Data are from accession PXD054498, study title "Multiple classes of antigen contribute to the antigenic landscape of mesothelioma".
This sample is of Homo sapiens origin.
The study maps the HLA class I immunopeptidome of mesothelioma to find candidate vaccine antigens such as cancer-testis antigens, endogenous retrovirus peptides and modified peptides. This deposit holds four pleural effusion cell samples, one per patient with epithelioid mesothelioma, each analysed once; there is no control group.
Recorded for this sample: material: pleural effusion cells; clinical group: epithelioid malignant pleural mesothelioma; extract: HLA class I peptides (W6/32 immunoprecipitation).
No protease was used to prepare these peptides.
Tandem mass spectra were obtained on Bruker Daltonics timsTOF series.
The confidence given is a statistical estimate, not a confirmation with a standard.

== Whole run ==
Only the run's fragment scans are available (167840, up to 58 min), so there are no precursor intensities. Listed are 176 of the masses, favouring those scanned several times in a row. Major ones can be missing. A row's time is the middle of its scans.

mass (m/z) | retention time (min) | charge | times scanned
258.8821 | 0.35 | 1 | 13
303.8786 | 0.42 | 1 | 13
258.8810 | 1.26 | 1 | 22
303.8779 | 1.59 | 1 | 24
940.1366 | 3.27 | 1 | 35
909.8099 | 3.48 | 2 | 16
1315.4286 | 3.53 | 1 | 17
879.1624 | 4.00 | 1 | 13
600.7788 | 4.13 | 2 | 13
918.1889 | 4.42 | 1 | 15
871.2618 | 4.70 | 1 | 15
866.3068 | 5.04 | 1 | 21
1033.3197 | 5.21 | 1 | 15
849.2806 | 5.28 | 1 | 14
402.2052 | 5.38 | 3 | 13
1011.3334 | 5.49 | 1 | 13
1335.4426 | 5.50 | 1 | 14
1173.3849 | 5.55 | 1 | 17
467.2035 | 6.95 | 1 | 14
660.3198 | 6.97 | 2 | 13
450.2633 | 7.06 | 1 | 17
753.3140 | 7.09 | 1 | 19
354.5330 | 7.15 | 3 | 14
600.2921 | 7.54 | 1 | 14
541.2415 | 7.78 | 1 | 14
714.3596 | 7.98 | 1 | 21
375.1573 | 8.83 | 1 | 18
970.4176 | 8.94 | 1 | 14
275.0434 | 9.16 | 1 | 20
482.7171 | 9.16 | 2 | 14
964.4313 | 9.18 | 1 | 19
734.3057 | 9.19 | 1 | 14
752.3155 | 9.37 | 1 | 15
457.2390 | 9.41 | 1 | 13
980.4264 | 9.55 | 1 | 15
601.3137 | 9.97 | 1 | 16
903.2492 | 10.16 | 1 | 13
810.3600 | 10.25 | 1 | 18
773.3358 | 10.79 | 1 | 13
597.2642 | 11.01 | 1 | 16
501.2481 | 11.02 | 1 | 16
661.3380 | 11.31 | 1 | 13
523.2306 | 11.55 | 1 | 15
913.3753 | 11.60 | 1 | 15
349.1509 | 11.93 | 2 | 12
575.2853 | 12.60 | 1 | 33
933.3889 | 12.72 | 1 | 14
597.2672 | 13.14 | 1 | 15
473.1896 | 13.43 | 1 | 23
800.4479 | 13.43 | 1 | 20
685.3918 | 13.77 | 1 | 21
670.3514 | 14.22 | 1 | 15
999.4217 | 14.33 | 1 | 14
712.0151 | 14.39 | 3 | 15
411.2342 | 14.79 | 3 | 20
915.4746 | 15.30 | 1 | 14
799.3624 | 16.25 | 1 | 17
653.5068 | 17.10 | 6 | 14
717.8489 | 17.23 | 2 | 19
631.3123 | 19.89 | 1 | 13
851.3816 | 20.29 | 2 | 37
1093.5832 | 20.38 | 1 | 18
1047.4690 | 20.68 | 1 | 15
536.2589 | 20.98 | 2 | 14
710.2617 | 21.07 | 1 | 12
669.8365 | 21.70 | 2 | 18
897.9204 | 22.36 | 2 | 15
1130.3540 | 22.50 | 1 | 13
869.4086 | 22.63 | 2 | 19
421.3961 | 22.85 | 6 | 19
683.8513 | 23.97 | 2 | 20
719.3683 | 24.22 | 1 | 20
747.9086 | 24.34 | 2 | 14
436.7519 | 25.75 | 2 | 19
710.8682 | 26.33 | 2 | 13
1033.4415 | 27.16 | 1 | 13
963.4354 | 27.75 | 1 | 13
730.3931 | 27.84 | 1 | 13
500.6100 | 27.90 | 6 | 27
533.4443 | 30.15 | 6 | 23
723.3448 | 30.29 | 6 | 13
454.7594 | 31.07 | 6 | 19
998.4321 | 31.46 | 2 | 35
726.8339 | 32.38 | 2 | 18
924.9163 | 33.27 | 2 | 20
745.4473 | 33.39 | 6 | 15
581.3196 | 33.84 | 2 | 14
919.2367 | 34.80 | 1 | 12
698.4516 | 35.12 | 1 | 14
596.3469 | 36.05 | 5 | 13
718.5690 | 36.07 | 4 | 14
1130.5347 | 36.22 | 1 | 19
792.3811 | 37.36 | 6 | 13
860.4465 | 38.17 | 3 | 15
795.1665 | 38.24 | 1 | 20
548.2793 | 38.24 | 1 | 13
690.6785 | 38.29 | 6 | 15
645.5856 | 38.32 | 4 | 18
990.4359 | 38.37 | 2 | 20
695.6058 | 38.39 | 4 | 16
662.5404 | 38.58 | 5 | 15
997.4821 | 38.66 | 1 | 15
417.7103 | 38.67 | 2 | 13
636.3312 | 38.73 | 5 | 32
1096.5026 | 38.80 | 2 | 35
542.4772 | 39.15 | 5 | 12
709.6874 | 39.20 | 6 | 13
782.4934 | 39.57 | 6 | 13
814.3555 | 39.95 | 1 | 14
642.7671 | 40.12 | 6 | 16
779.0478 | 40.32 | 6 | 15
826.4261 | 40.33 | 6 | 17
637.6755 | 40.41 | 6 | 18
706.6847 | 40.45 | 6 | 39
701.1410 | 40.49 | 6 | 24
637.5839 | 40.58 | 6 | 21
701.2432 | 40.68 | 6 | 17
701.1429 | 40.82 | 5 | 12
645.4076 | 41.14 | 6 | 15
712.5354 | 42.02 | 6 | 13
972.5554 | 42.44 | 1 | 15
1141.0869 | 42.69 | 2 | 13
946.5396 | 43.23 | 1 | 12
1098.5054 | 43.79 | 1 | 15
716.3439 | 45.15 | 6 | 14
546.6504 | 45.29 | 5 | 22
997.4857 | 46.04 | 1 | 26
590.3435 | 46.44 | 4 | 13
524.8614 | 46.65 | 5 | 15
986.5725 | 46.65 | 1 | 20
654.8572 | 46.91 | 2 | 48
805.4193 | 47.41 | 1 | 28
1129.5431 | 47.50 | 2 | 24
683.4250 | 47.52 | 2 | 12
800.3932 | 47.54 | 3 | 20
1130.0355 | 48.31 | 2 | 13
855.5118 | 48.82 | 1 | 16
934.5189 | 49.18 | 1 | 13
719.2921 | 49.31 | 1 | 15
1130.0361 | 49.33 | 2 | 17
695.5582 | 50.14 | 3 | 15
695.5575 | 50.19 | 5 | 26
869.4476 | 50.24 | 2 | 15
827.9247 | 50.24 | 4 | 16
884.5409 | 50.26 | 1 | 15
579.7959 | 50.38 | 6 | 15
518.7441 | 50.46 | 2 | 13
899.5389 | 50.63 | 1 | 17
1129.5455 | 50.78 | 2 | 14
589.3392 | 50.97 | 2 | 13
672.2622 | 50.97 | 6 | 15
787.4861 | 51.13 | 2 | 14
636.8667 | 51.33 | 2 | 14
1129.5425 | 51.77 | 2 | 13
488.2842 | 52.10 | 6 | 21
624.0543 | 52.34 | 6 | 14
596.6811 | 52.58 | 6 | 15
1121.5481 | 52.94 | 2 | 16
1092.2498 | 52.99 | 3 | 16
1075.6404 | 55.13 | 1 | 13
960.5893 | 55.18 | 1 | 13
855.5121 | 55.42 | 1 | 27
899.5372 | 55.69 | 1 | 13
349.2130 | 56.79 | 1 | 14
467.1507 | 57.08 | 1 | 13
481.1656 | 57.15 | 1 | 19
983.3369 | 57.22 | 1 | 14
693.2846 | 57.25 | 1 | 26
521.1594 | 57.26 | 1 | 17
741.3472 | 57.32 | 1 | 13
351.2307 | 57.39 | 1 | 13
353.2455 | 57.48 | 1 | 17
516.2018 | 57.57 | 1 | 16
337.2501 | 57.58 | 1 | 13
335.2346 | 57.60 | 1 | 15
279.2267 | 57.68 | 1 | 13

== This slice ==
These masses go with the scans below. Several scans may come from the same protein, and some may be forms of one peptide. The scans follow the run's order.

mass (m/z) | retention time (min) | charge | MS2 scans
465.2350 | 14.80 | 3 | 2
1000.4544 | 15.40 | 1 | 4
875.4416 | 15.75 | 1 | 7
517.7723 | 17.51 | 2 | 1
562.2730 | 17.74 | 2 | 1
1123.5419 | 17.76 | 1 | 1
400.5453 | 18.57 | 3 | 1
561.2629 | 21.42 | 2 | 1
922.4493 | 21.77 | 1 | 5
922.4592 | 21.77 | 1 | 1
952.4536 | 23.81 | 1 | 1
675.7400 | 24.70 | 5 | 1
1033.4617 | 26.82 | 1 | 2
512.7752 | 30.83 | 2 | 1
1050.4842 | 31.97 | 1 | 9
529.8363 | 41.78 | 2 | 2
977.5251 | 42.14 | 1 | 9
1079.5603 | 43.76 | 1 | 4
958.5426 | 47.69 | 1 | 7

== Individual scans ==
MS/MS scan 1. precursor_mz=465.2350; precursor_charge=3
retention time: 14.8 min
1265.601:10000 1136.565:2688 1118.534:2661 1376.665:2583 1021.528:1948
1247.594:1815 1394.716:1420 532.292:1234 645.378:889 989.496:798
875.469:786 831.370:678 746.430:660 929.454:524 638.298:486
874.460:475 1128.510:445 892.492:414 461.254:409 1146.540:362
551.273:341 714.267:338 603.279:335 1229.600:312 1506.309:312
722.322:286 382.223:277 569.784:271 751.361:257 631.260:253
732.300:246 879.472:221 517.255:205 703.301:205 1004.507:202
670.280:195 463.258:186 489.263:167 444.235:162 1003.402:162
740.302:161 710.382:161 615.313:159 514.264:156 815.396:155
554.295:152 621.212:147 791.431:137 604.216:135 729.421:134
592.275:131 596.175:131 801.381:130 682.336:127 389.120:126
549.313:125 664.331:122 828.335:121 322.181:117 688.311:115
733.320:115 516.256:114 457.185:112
Proposed sequence: KEDEETLARRF (confidence 0.99)
From: CWF19-like protein 1 (CWF19L1, Q69YN2)
Peak assignments:
322.181 y2 +RF
549.313 y4 +AR
382.223 y6^2 +TL
892.492 y7 +E
1021.528 y8 +E
1136.565 y9 +D
1265.601 y10 +E
631.260 b5
732.300 b6 +T
461.254 y3-17
532.292 y4-17
645.378 y5-17
746.430 y6-17
874.460 y7-18
875.469 y7-17
1004.507 y8-17
1118.534 y9-18
1247.594 y10-18
714.267 b6-18
828.335 b7-17

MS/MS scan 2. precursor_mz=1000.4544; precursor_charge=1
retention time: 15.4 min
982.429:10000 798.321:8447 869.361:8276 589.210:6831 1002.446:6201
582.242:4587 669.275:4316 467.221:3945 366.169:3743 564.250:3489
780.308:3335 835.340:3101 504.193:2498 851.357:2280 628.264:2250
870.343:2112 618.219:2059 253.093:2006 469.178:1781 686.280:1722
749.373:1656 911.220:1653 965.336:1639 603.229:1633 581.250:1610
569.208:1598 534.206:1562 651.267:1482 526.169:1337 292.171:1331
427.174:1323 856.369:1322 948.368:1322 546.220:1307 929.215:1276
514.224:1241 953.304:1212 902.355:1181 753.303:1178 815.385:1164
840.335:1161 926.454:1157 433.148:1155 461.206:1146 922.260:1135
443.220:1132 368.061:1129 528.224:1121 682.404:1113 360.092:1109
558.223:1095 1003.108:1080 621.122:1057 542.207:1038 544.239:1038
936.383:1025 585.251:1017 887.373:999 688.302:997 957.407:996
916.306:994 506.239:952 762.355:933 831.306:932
Proposed sequence: DHITDSEAL (confidence 0.99)
From: Transcription factor HIVEP3 (HIVEP3, Q5T1R4)
Peak assignments:
253.093 b2 +DH
366.169 b3 +I
467.221 b4 +T
582.242 b5 +D
669.275 b6 +S
798.321 b7 +E
869.361 b8 +A
564.250 b5-18
651.267 b6-18
780.308 b7-18
851.357 b8-18
982.429 p-18
433.148 int(TDSE)

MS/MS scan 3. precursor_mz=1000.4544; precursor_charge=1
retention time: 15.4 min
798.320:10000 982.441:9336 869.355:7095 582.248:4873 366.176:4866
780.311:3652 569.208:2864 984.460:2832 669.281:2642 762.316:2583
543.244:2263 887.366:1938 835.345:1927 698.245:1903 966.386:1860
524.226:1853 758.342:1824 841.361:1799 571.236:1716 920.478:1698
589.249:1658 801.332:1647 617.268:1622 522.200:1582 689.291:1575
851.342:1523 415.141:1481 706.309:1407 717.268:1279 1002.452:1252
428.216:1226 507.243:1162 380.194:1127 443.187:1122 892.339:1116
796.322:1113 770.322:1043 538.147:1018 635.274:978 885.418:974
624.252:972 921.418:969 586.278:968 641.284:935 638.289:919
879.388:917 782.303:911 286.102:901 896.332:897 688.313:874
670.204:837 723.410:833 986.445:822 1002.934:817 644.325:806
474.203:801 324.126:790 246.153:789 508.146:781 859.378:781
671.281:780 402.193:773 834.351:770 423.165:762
Same precursor as scan 2 and at about the same time. Shared peaks include scan 2's b3, b5, b6, b7 and b8.
Proposed sequence: DHITDSEAL (confidence 0.99)
From: Transcription factor HIVEP3 (HIVEP3, Q5T1R4)
Peak assignments:
635.274 y6
885.418 y8 +HI
366.176 b3 +DHI
582.248 b5 +TD
669.281 b6 +S
798.320 b7 +E
869.355 b8 +A
617.268 y6-18
780.311 b7-18
851.342 b8-18
641.284 a6
770.322 a7
841.361 a8
982.441 p-18

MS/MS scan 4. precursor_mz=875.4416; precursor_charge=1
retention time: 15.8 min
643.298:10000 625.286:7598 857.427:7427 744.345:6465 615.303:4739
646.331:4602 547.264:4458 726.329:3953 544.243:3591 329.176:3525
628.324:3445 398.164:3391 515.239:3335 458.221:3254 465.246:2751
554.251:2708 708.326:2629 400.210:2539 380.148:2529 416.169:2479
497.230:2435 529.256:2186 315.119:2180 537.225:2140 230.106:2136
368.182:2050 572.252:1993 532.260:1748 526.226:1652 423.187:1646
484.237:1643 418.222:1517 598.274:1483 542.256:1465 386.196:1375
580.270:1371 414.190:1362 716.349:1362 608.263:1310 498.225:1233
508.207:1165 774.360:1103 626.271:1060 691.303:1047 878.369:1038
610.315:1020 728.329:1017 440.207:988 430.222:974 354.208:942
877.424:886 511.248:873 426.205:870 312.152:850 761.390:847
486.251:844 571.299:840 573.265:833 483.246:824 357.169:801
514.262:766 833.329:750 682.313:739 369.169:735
Proposed sequence: TQVEGGATL (confidence 0.99)
From: Asparagine--tRNA ligase, cytoplasmic (NARS1, O43776)
Peak assignments:
418.222 y5
547.264 y6 +E
646.331 y7 +V
230.106 b2 +TQ
329.176 b3 +V
458.221 b4 +E
515.239 b5 +G
572.252 b6 +G
643.298 b7 +A
744.345 b8 +T
400.210 y5-18
529.256 y6-18
628.324 y7-18
440.207 b4-18
497.230 b5-18
498.225 b5-17
554.251 b6-18
625.286 b7-18
626.271 b7-17
726.329 b8-18
430.222 a4
615.303 a7
716.349 a8
857.427 p-18
357.169 int(QVE)
414.190 int(QVEG)
573.265 b6 iso1

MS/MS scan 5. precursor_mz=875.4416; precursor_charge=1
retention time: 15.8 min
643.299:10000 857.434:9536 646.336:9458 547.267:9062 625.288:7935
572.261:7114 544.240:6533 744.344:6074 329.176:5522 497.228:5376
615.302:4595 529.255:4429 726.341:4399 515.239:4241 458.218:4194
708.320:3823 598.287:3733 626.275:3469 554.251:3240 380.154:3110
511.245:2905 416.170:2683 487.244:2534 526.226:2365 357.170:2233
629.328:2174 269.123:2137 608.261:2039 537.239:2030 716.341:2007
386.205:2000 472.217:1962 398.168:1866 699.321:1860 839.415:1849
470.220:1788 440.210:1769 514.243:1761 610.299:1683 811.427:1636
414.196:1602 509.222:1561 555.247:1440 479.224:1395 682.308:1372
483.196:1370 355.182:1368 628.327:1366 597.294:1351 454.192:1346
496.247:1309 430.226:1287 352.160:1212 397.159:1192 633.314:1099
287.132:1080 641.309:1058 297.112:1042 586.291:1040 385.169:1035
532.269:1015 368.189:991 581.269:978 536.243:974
Same precursor as scan 4 and at about the same time. Recurring here: scan 4's b3, b4, b5, b6, b7, b8, y6 and y7.
Proposed sequence: TQVEGGATL (confidence 0.99)
From: Asparagine--tRNA ligase, cytoplasmic (NARS1, O43776)
Peak assignments:
547.267 y6
646.336 y7 +V
329.176 b3 +TQV
458.218 b4 +E
515.239 b5 +G
572.261 b6 +G
643.299 b7 +A
744.344 b8 +T
529.255 y6-18
628.327 y7-18
440.210 b4-18
497.228 b5-18
554.251 b6-18
625.288 b7-18
626.275 b7-17
726.341 b8-18
430.226 a4
487.244 a5
615.302 a7
716.341 a8
857.434 p-18
287.132 int(GGAT)
357.170 int(QVE)
414.196 int(QVEG)
555.247 b6-18 iso1

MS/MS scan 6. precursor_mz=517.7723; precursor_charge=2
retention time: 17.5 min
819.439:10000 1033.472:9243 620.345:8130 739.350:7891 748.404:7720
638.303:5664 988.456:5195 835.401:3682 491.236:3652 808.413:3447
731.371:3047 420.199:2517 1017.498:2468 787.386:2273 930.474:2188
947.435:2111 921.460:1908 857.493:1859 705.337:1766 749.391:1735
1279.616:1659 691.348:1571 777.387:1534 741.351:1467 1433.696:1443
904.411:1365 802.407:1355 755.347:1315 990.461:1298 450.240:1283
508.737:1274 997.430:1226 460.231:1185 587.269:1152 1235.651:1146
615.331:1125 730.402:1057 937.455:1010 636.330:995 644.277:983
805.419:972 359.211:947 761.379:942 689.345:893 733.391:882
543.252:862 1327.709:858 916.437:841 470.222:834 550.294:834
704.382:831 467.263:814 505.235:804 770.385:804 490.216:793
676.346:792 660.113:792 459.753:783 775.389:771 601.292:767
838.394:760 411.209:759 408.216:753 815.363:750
Proposed sequence: NTAQGLFQR (confidence 0.99)
From: Syntaxin-6 (STX6, O43752)
Peak assignments:
450.240 y3 +FQR
620.345 y5 +GL
748.404 y6 +Q
819.439 y7 +A
731.371 y6-17
802.407 y7-17

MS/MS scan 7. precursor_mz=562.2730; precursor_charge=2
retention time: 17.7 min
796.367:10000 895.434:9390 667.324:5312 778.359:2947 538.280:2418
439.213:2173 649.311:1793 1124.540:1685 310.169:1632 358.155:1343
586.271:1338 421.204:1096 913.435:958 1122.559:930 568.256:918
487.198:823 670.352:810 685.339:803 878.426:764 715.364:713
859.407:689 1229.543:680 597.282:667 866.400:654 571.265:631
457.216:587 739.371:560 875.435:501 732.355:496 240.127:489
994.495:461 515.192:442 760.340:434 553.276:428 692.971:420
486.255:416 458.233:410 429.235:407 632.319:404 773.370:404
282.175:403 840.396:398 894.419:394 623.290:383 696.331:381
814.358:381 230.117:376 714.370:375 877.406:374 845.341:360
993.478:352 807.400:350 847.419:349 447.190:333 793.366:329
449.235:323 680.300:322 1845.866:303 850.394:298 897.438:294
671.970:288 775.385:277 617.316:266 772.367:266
Proposed sequence: EVVEEVEKY (confidence 0.99)
From: CWF19-like protein 1 (CWF19L1, Q69YN2)
Peak assignments:
310.169 y2 +KY
439.213 y3 +E
538.280 y4 +V
667.324 y5 +E
796.367 y6 +E
895.434 y7 +V
994.495 y8 +V
457.216 b4
586.271 b5 +E
685.339 b6 +V
814.358 b7 +E
421.204 y3-18
649.311 y5-18
778.359 y6-18
877.406 y7-18
878.426 y7-17
568.256 b5-18
429.235 a4
553.276 p-18^2
358.155 int(VEE)
486.255 int(EVEK)
487.198 int(EEVE)

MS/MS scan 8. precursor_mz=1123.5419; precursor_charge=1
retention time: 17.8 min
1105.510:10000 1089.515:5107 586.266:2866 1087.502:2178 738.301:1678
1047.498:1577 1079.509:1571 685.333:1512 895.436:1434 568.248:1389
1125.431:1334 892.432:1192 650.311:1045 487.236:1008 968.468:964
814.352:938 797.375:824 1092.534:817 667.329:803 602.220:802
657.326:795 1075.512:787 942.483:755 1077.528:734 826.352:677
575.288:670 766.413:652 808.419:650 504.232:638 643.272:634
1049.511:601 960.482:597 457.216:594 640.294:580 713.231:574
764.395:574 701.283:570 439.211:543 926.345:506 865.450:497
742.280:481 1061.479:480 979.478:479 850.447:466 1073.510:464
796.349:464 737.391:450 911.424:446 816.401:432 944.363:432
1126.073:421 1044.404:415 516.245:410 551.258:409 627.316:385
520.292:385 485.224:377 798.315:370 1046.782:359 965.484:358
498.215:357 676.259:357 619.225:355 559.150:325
The same neutral mass as scan 7, at another charge and at about the same time. The peaks in common include scan 7's b4, b5, b6, b7, y3, y5, y6 and y7.
Proposed sequence: EVVEEVEKY (confidence 0.95)
From: CWF19-like protein 1 (CWF19L1, Q69YN2)
Peak assignments:
439.211 y3 +EKY
667.329 y5 +EV
796.349 y6 +E
895.436 y7 +V
457.216 b4
586.266 b5 +E
685.333 b6 +V
814.352 b7 +E
942.483 b8 +K
520.292 y4-18
650.311 y5-17
568.248 b5-18
1105.510 p-18

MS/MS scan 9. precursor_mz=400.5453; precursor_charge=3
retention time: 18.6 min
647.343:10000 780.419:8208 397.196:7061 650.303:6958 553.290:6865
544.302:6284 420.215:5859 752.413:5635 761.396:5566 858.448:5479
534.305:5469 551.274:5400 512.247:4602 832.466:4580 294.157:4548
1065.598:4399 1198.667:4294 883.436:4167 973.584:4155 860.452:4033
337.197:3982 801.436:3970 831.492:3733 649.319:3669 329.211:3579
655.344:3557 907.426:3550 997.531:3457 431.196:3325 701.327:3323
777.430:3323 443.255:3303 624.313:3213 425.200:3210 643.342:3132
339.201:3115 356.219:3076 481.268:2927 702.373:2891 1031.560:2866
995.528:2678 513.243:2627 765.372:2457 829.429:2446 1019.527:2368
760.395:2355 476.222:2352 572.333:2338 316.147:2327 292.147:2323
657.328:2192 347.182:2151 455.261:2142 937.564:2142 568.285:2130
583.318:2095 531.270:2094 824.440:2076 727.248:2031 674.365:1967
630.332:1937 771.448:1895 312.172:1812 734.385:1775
Proposed sequence: HVGMKNLKSW (confidence 0.99)
From: Pumilio homolog 3 (PUM3, Q15397)
Peak assignments:
420.215 y3 +KSW
647.343 y5 +NL
294.157 b3 +HVG
425.200 b4 +M
553.290 b5 +K
780.419 b7 +NL
995.528 b9 +KS
630.332 y5-17
649.319 b6-18
650.303 b6-17
397.196 a4
752.413 a7
443.255 int(NLKS)

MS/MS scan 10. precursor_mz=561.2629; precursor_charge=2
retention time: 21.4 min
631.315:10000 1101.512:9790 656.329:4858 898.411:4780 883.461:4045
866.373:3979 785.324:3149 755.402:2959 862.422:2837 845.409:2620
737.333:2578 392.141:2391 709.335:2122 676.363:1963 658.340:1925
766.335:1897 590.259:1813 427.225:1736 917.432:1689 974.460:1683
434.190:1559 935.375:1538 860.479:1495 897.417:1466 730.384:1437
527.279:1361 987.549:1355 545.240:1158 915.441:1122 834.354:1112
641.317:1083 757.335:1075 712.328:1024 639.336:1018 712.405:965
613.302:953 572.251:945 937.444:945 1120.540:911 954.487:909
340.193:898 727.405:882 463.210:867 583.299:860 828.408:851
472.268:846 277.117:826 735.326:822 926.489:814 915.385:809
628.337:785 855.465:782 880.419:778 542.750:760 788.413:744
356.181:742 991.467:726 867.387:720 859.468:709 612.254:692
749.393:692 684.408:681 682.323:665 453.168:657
Proposed sequence: FEDVPNKSW (confidence 0.99)
From: Histone-lysine N-methyltransferase SETD2 (SETD2, Q9BYW2)
Peak assignments:
631.315 y5
730.384 y6 +V
845.409 y7 +D
974.460 y8 +E
277.117 b2 +FE
392.141 b3 +D
917.432 b8
613.302 y5-18
340.193 int(PNK)
427.225 int(PNKS)

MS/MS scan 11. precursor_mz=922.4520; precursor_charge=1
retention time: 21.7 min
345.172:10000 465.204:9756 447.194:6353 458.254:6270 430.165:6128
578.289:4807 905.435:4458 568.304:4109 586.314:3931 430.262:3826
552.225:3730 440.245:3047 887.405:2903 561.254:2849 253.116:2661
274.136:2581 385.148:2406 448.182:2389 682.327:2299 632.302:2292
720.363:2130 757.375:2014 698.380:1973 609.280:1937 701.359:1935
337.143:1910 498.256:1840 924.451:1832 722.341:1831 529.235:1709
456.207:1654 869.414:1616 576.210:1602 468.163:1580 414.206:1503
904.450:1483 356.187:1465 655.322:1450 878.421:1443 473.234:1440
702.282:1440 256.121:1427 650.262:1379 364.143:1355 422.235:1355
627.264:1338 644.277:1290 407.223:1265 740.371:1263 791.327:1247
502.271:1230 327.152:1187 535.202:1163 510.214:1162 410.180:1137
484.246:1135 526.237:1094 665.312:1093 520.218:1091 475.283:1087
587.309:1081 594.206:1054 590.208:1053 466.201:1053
Proposed sequence: TTAAIQNGF (confidence 0.99)
From: RNA-binding motif, single-stranded-interacting protein 1 (RBMS1, P29558)
Peak assignments:
337.143 y3 +NGF
465.204 y4 +Q
578.289 y5 +I
720.363 y7 +AA
274.136 b3 +TTA
345.172 b4 +A
458.254 b5 +I
586.314 b6 +Q
757.375 b8 +NG
447.194 y4-18
448.182 y4-17
561.254 y5-17
632.302 y6-17
440.245 b5-18
568.304 b6-18
430.262 a5
904.450 p-18
905.435 p-17
356.187 int(IQN)
466.201 y4 iso1
587.309 b6 iso1

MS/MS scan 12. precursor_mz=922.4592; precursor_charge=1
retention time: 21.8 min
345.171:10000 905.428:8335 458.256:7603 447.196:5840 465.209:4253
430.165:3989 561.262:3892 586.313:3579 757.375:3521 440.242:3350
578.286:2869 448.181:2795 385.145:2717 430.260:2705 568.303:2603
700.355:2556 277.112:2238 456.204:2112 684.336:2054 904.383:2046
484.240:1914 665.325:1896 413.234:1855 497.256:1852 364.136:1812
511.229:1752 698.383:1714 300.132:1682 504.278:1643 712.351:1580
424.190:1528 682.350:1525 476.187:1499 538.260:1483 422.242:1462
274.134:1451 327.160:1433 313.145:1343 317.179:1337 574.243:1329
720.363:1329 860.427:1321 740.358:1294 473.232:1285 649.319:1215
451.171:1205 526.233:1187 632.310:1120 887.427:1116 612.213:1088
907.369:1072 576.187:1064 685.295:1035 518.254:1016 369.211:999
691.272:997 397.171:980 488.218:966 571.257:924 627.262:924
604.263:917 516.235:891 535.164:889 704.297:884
Same precursor as scan 11 and at about the same time. The peaks in common include scan 11's b3, b4, b5, b6, b8, y4, y5 and y7.
Proposed sequence: TTAAIQNGF (confidence 0.99)
From: RNA-binding motif, single-stranded-interacting protein 1 (RBMS1, P29558)
Peak assignments:
465.209 y4
578.286 y5 +I
649.319 y6 +A
720.363 y7 +A
274.134 b3 +TTA
345.171 b4 +A
458.256 b5 +I
586.313 b6 +Q
700.355 b7 +N
757.375 b8 +G
447.196 y4-18
448.181 y4-17
561.262 y5-17
632.310 y6-17
327.160 b4-18
440.242 b5-18
568.303 b6-18
682.350 b7-18
740.358 b8-17
317.179 a4
430.260 a5
905.428 p-17
300.132 int(QNG)

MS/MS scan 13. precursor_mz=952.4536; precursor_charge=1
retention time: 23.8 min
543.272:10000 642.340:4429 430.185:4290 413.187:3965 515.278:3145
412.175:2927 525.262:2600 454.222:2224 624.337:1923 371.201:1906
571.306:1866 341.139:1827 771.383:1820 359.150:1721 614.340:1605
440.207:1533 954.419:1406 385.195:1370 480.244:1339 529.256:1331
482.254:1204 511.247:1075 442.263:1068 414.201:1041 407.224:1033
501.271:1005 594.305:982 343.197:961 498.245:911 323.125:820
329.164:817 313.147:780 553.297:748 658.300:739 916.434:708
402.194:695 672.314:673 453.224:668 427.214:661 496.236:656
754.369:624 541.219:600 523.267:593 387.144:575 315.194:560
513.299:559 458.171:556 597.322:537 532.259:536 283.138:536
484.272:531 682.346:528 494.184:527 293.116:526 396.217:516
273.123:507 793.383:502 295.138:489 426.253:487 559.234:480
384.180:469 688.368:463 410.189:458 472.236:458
Proposed sequence: AEASAIVEY (confidence 0.99)
From: Pumilio homolog 3 (PUM3, Q15397)
Peak assignments:
410.189 y3 +VEY
523.267 y4 +I
594.305 y5 +A
359.150 b4
430.185 b5 +A
543.272 b6 +I
642.340 b7 +V
771.383 b8 +E
341.139 b4-18
412.175 b5-18
525.262 b6-18
624.337 b7-18
402.194 a5
515.278 a6
614.340 a7
343.197 int(ASAI)

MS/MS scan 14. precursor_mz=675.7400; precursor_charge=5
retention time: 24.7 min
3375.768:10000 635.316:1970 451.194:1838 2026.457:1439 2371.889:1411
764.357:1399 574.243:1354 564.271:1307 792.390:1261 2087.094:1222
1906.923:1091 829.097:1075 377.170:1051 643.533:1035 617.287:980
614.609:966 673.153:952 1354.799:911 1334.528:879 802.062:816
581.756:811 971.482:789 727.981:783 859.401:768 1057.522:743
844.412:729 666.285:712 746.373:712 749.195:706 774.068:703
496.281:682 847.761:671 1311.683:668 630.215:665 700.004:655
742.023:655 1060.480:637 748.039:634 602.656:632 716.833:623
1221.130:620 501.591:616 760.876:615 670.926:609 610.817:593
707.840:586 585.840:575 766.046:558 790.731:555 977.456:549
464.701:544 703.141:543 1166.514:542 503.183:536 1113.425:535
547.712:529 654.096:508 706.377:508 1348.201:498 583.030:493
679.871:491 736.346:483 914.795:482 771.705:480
Proposed sequence: no peptide assigned

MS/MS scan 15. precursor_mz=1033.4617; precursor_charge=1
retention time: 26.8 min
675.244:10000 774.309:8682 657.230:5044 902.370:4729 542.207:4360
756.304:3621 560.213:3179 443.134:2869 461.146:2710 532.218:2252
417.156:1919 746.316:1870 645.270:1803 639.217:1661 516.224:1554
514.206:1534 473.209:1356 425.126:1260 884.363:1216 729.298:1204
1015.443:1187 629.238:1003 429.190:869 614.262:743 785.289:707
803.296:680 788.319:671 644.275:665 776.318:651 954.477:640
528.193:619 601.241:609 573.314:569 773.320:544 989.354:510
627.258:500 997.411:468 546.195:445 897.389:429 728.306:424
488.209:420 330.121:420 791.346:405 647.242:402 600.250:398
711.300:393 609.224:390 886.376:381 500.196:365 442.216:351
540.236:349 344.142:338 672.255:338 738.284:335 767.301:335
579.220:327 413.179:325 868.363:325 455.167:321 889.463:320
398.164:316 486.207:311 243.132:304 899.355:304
Proposed sequence: EESDVDVQL (confidence 0.99)
From: Asparagine--tRNA ligase, cytoplasmic (NARS1, O43776)
Peak assignments:
573.314 y5
461.146 b4
560.213 b5 +V
675.244 b6 +D
774.309 b7 +V
902.370 b8 +Q
443.134 b4-18
542.207 b5-18
657.230 b6-18
756.304 b7-18
884.363 b8-18
532.218 a5
647.242 a6
746.316 a7
1015.443 p-18
330.121 int(DVD)
417.156 int(SDVD)
429.190 int(DVDV)

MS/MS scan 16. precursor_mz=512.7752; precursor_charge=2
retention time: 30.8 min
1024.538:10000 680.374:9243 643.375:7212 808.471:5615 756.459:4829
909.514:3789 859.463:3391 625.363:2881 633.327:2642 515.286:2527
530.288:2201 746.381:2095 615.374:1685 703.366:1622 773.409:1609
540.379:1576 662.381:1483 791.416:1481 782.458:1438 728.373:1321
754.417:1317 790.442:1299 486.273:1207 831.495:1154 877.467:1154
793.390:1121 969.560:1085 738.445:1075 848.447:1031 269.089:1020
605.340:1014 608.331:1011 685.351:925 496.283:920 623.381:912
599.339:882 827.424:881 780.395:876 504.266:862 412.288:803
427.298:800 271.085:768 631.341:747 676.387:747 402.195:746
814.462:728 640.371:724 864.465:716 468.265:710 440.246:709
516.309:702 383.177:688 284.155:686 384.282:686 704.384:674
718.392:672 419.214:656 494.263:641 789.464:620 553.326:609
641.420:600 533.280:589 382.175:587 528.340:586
Proposed sequence: DTKGKILCF (confidence 0.99)
From: Sodium-dependent phosphate transport protein 2B (SLC34A2, O95436)
Peak assignments:
269.089 y2 +CF
382.175 y3 +L
680.374 y6 +GKI
808.471 y7 +K
909.514 y8 +T
402.195 b4
530.288 b5 +K
643.375 b6 +I
756.459 b7 +L
859.463 b8 +C
625.363 b6-18
738.445 b7-18
615.374 a6
504.266 p-17^2
1024.538 p
412.288 int(GKIL)
427.298 int(KGKI)

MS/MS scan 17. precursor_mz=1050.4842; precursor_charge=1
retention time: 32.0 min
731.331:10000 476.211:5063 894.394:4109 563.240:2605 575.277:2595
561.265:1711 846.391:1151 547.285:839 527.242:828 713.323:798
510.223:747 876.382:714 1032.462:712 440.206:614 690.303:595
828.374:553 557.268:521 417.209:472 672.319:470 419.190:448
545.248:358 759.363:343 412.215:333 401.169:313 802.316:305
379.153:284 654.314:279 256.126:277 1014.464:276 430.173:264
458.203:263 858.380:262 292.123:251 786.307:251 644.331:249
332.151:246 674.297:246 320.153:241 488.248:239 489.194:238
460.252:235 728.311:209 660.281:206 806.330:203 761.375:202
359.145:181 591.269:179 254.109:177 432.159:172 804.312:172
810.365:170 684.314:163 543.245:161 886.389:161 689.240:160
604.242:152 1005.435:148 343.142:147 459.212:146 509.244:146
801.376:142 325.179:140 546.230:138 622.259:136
Proposed sequence: GVYPASPSSW (confidence 0.99)
From: Carnitine O-palmitoyltransferase 1, liver isoform (CPT1A, P50416)
Peak assignments:
292.123 y2 +SW
379.153 y3 +S
476.211 y4 +P
563.240 y5 +S
731.331 y7 +PA
894.394 y8 +Y
320.153 b3 +GVY
417.209 b4 +P
488.248 b5 +A
575.277 b6 +S
672.319 b7 +P
759.363 b8 +S
846.391 b9 +S
458.203 y4-18
713.323 y7-18
876.382 y8-18
557.268 b6-18
654.314 b7-18
828.374 b9-18
460.252 a5
547.285 a6
644.331 a7
1032.462 p-18
256.126 int(PAS)
419.190 int(YPAS)
440.206 int(PASPS)
527.242 int(PASPSS)
459.212 y4-18 iso1
Probable second peptide in the scan: MVEEPSMNL/1 at m/z 1049.46, with b4 489.194, y5 561.265, y6 690.303, b7 804.312

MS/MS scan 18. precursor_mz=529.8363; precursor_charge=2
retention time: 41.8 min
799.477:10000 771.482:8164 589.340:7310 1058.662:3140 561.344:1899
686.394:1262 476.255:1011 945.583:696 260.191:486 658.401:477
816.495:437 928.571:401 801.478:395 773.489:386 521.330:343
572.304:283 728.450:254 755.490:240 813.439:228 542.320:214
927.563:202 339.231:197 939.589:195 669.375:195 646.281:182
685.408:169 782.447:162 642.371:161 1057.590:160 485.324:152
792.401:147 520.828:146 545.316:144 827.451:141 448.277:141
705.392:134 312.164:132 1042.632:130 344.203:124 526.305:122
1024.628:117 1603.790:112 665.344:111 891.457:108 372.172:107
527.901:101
Proposed sequence: TRAFLPIKL (confidence 0.80); TRAFLPLLK (confidence 0.15)
More than one sequence is compatible with the scan.
From: Protein TASOR (TASOR, Q9UK61), if the peptide is right
Peak assignments (best match):
260.191 y2 +KL
476.255 b4
589.340 b5 +L
686.394 b6 +P
799.477 b7 +I
927.563 b8 +K
312.164 b3-17
572.304 b5-17
669.375 b6-17
782.447 b7-17
561.344 a5
658.401 a6
771.482 a7
520.828 p-18^2
521.330 p-17^2
1058.662 p
339.231 int(PIK)

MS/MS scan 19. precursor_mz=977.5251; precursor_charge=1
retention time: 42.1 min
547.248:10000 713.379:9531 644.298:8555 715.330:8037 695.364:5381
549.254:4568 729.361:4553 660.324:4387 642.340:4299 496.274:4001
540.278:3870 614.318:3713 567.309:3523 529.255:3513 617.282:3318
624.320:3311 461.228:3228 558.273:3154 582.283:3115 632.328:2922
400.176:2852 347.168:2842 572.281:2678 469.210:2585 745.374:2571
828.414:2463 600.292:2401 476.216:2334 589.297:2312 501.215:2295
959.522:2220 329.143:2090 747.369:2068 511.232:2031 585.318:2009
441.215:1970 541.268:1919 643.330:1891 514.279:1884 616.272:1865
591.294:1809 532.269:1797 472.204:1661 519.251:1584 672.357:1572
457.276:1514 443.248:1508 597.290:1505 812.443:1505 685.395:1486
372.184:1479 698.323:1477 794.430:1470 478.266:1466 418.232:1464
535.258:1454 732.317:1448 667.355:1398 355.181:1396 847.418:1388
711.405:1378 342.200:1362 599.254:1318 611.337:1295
Proposed sequence: EVLTAAGAVF (confidence 0.99)
From: Peroxisomal leader peptide-processing protease (TYSND1, Q2T9J0)
Peak assignments:
342.200 b3 +EVL
443.248 b4 +T
514.279 b5 +A
585.318 b6 +A
642.340 b7 +G
713.379 b8 +A
812.443 b9 +V
496.274 b5-18
567.309 b6-18
695.364 b8-18
794.430 b9-18
959.522 p-18

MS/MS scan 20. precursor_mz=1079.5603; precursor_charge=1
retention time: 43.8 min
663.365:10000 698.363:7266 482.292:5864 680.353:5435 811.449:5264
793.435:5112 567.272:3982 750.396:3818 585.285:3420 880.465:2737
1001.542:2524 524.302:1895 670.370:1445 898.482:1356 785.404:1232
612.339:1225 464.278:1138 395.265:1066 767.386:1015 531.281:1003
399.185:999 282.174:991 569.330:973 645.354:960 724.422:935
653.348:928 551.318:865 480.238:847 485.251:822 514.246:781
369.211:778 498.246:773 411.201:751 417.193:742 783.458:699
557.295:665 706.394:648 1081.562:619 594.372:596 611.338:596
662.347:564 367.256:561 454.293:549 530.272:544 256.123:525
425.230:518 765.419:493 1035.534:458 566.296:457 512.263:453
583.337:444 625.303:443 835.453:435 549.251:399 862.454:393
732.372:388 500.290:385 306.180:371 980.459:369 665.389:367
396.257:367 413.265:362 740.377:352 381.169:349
Proposed sequence: ESISPALLSY (confidence 0.99)
From: Pumilio homolog 3 (PUM3, Q15397)
Peak assignments:
663.365 y6
750.396 y7 +S
417.193 b4
514.246 b5 +P
585.285 b6 +A
698.363 b7 +L
811.449 b8 +L
898.482 b9 +S
645.354 y6-18
567.272 b6-18
680.353 b7-18
793.435 b8-18
880.465 b9-18
557.295 a6
670.370 a7
783.458 a8
256.123 int(SPA)
282.174 int(PAL)
369.211 int(ISPA)
395.265 int(PALL)
482.292 int(PALLS)

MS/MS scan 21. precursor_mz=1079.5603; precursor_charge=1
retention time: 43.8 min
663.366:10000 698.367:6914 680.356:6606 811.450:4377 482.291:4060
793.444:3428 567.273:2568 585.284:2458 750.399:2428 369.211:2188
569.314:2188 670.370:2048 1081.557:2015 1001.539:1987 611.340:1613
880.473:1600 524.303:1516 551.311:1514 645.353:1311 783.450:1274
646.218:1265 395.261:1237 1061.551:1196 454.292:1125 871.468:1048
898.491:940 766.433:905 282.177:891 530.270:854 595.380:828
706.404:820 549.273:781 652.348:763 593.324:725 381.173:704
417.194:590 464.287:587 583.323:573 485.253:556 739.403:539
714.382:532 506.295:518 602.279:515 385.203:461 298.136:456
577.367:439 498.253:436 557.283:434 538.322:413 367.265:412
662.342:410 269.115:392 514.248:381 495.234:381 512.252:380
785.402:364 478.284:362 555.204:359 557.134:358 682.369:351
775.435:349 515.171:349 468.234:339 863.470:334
The same precursor as scan 20 and at about the same time. Shared peaks include that scan's b4, b5, b6, b7, b8, y6 and y7.
Proposed sequence: ESISPALLSY (confidence 0.99)
From: Pumilio homolog 3 (PUM3, Q15397)
Peak assignments:
269.115 y2 +SY
663.366 y6
750.399 y7 +S
417.194 b4
514.248 b5 +P
585.284 b6 +A
698.367 b7 +L
811.450 b8 +L
645.353 y6-18
567.273 b6-18
680.356 b7-18
793.444 b8-18
880.473 b9-18
557.283 a6
670.370 a7
783.450 a8
1061.551 p-18
282.177 int(PAL)
369.211 int(ISPA)
385.203 int(SISP)
395.261 int(PALL)
482.291 int(PALLS)

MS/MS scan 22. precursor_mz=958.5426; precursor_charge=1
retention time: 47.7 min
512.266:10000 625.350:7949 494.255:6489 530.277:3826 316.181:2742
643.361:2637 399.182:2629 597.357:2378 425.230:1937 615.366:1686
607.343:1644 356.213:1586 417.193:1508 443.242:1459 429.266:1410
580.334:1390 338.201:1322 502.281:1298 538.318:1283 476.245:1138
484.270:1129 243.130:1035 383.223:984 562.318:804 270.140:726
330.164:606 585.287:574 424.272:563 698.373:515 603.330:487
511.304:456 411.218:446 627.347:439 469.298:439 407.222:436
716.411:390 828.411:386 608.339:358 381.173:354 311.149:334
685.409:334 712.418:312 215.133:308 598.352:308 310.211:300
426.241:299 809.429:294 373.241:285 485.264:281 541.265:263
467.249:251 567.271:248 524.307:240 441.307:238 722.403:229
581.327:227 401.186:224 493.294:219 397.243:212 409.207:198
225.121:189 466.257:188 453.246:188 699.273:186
Proposed sequence: EIISSLPSI (confidence 0.99)
From: Pumilio homolog 3 (PUM3, Q15397)
Peak assignments:
316.181 y3 +PSI
429.266 y4 +L
603.330 y6 +SS
716.411 y7 +I
243.130 b2 +EI
356.213 b3 +I
443.242 b4 +S
530.277 b5 +S
643.361 b6 +L
425.230 b4-18
512.266 b5-18
625.350 b6-18
722.403 b7-18
809.429 b8-18
215.133 a2
502.281 a5
615.366 a6
426.241 b4-18 iso1

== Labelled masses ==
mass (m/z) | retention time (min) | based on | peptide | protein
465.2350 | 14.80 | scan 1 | KEDEETLARRF | CWF19L1
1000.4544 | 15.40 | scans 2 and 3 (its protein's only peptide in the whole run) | DHITDSEAL | HIVEP3 (rests on one peptide)
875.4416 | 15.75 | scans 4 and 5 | TQVEGGATL | NARS1
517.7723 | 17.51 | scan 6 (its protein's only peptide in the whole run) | NTAQGLFQR | STX6 (rests on one peptide)
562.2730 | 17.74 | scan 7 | EVVEEVEKY | CWF19L1
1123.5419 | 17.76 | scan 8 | EVVEEVEKY | CWF19L1
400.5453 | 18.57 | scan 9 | HVGMKNLKSW | PUM3
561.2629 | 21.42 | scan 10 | FEDVPNKSW | SETD2
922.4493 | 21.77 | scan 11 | TTAAIQNGF | RBMS1
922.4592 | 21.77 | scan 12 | TTAAIQNGF | RBMS1
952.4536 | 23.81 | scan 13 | AEASAIVEY | PUM3
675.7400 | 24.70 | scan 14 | not assigned | -
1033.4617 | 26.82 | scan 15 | EESDVDVQL | NARS1
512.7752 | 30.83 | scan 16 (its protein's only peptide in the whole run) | DTKGKILCF | SLC34A2 (rests on one peptide)
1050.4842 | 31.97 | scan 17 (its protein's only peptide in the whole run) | GVYPASPSSW | CPT1A (rests on one peptide)
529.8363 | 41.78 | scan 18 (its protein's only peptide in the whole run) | TRAFLPIKL (uncertain) | TASOR, if the peptide is right (rests on one peptide)
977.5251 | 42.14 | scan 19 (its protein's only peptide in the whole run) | EVLTAAGAVF | TYSND1 (rests on one peptide)
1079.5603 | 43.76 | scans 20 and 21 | ESISPALLSY | PUM3
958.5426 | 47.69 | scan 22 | EIISSLPSI | PUM3

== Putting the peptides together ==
- Scans 1, 7 and 8: 2 peptides of CWF19-like protein 1 (CWF19L1, Q69YN2). These scans cover residues 380-388 and 515-525 of its 538 residues.
- Scans 4, 5 and 15: 2 peptides of Asparagine--tRNA ligase, cytoplasmic (NARS1, O43776). These scans cover residues 222-230 and 276-284 of its 548 residues.
- Scans 9, 13, 20, 21 and 22: 4 peptides of Pumilio homolog 3 (PUM3, Q15397). These scans cover residues 249-257, 424-432, 484-493 and 584-593 of its 648 residues.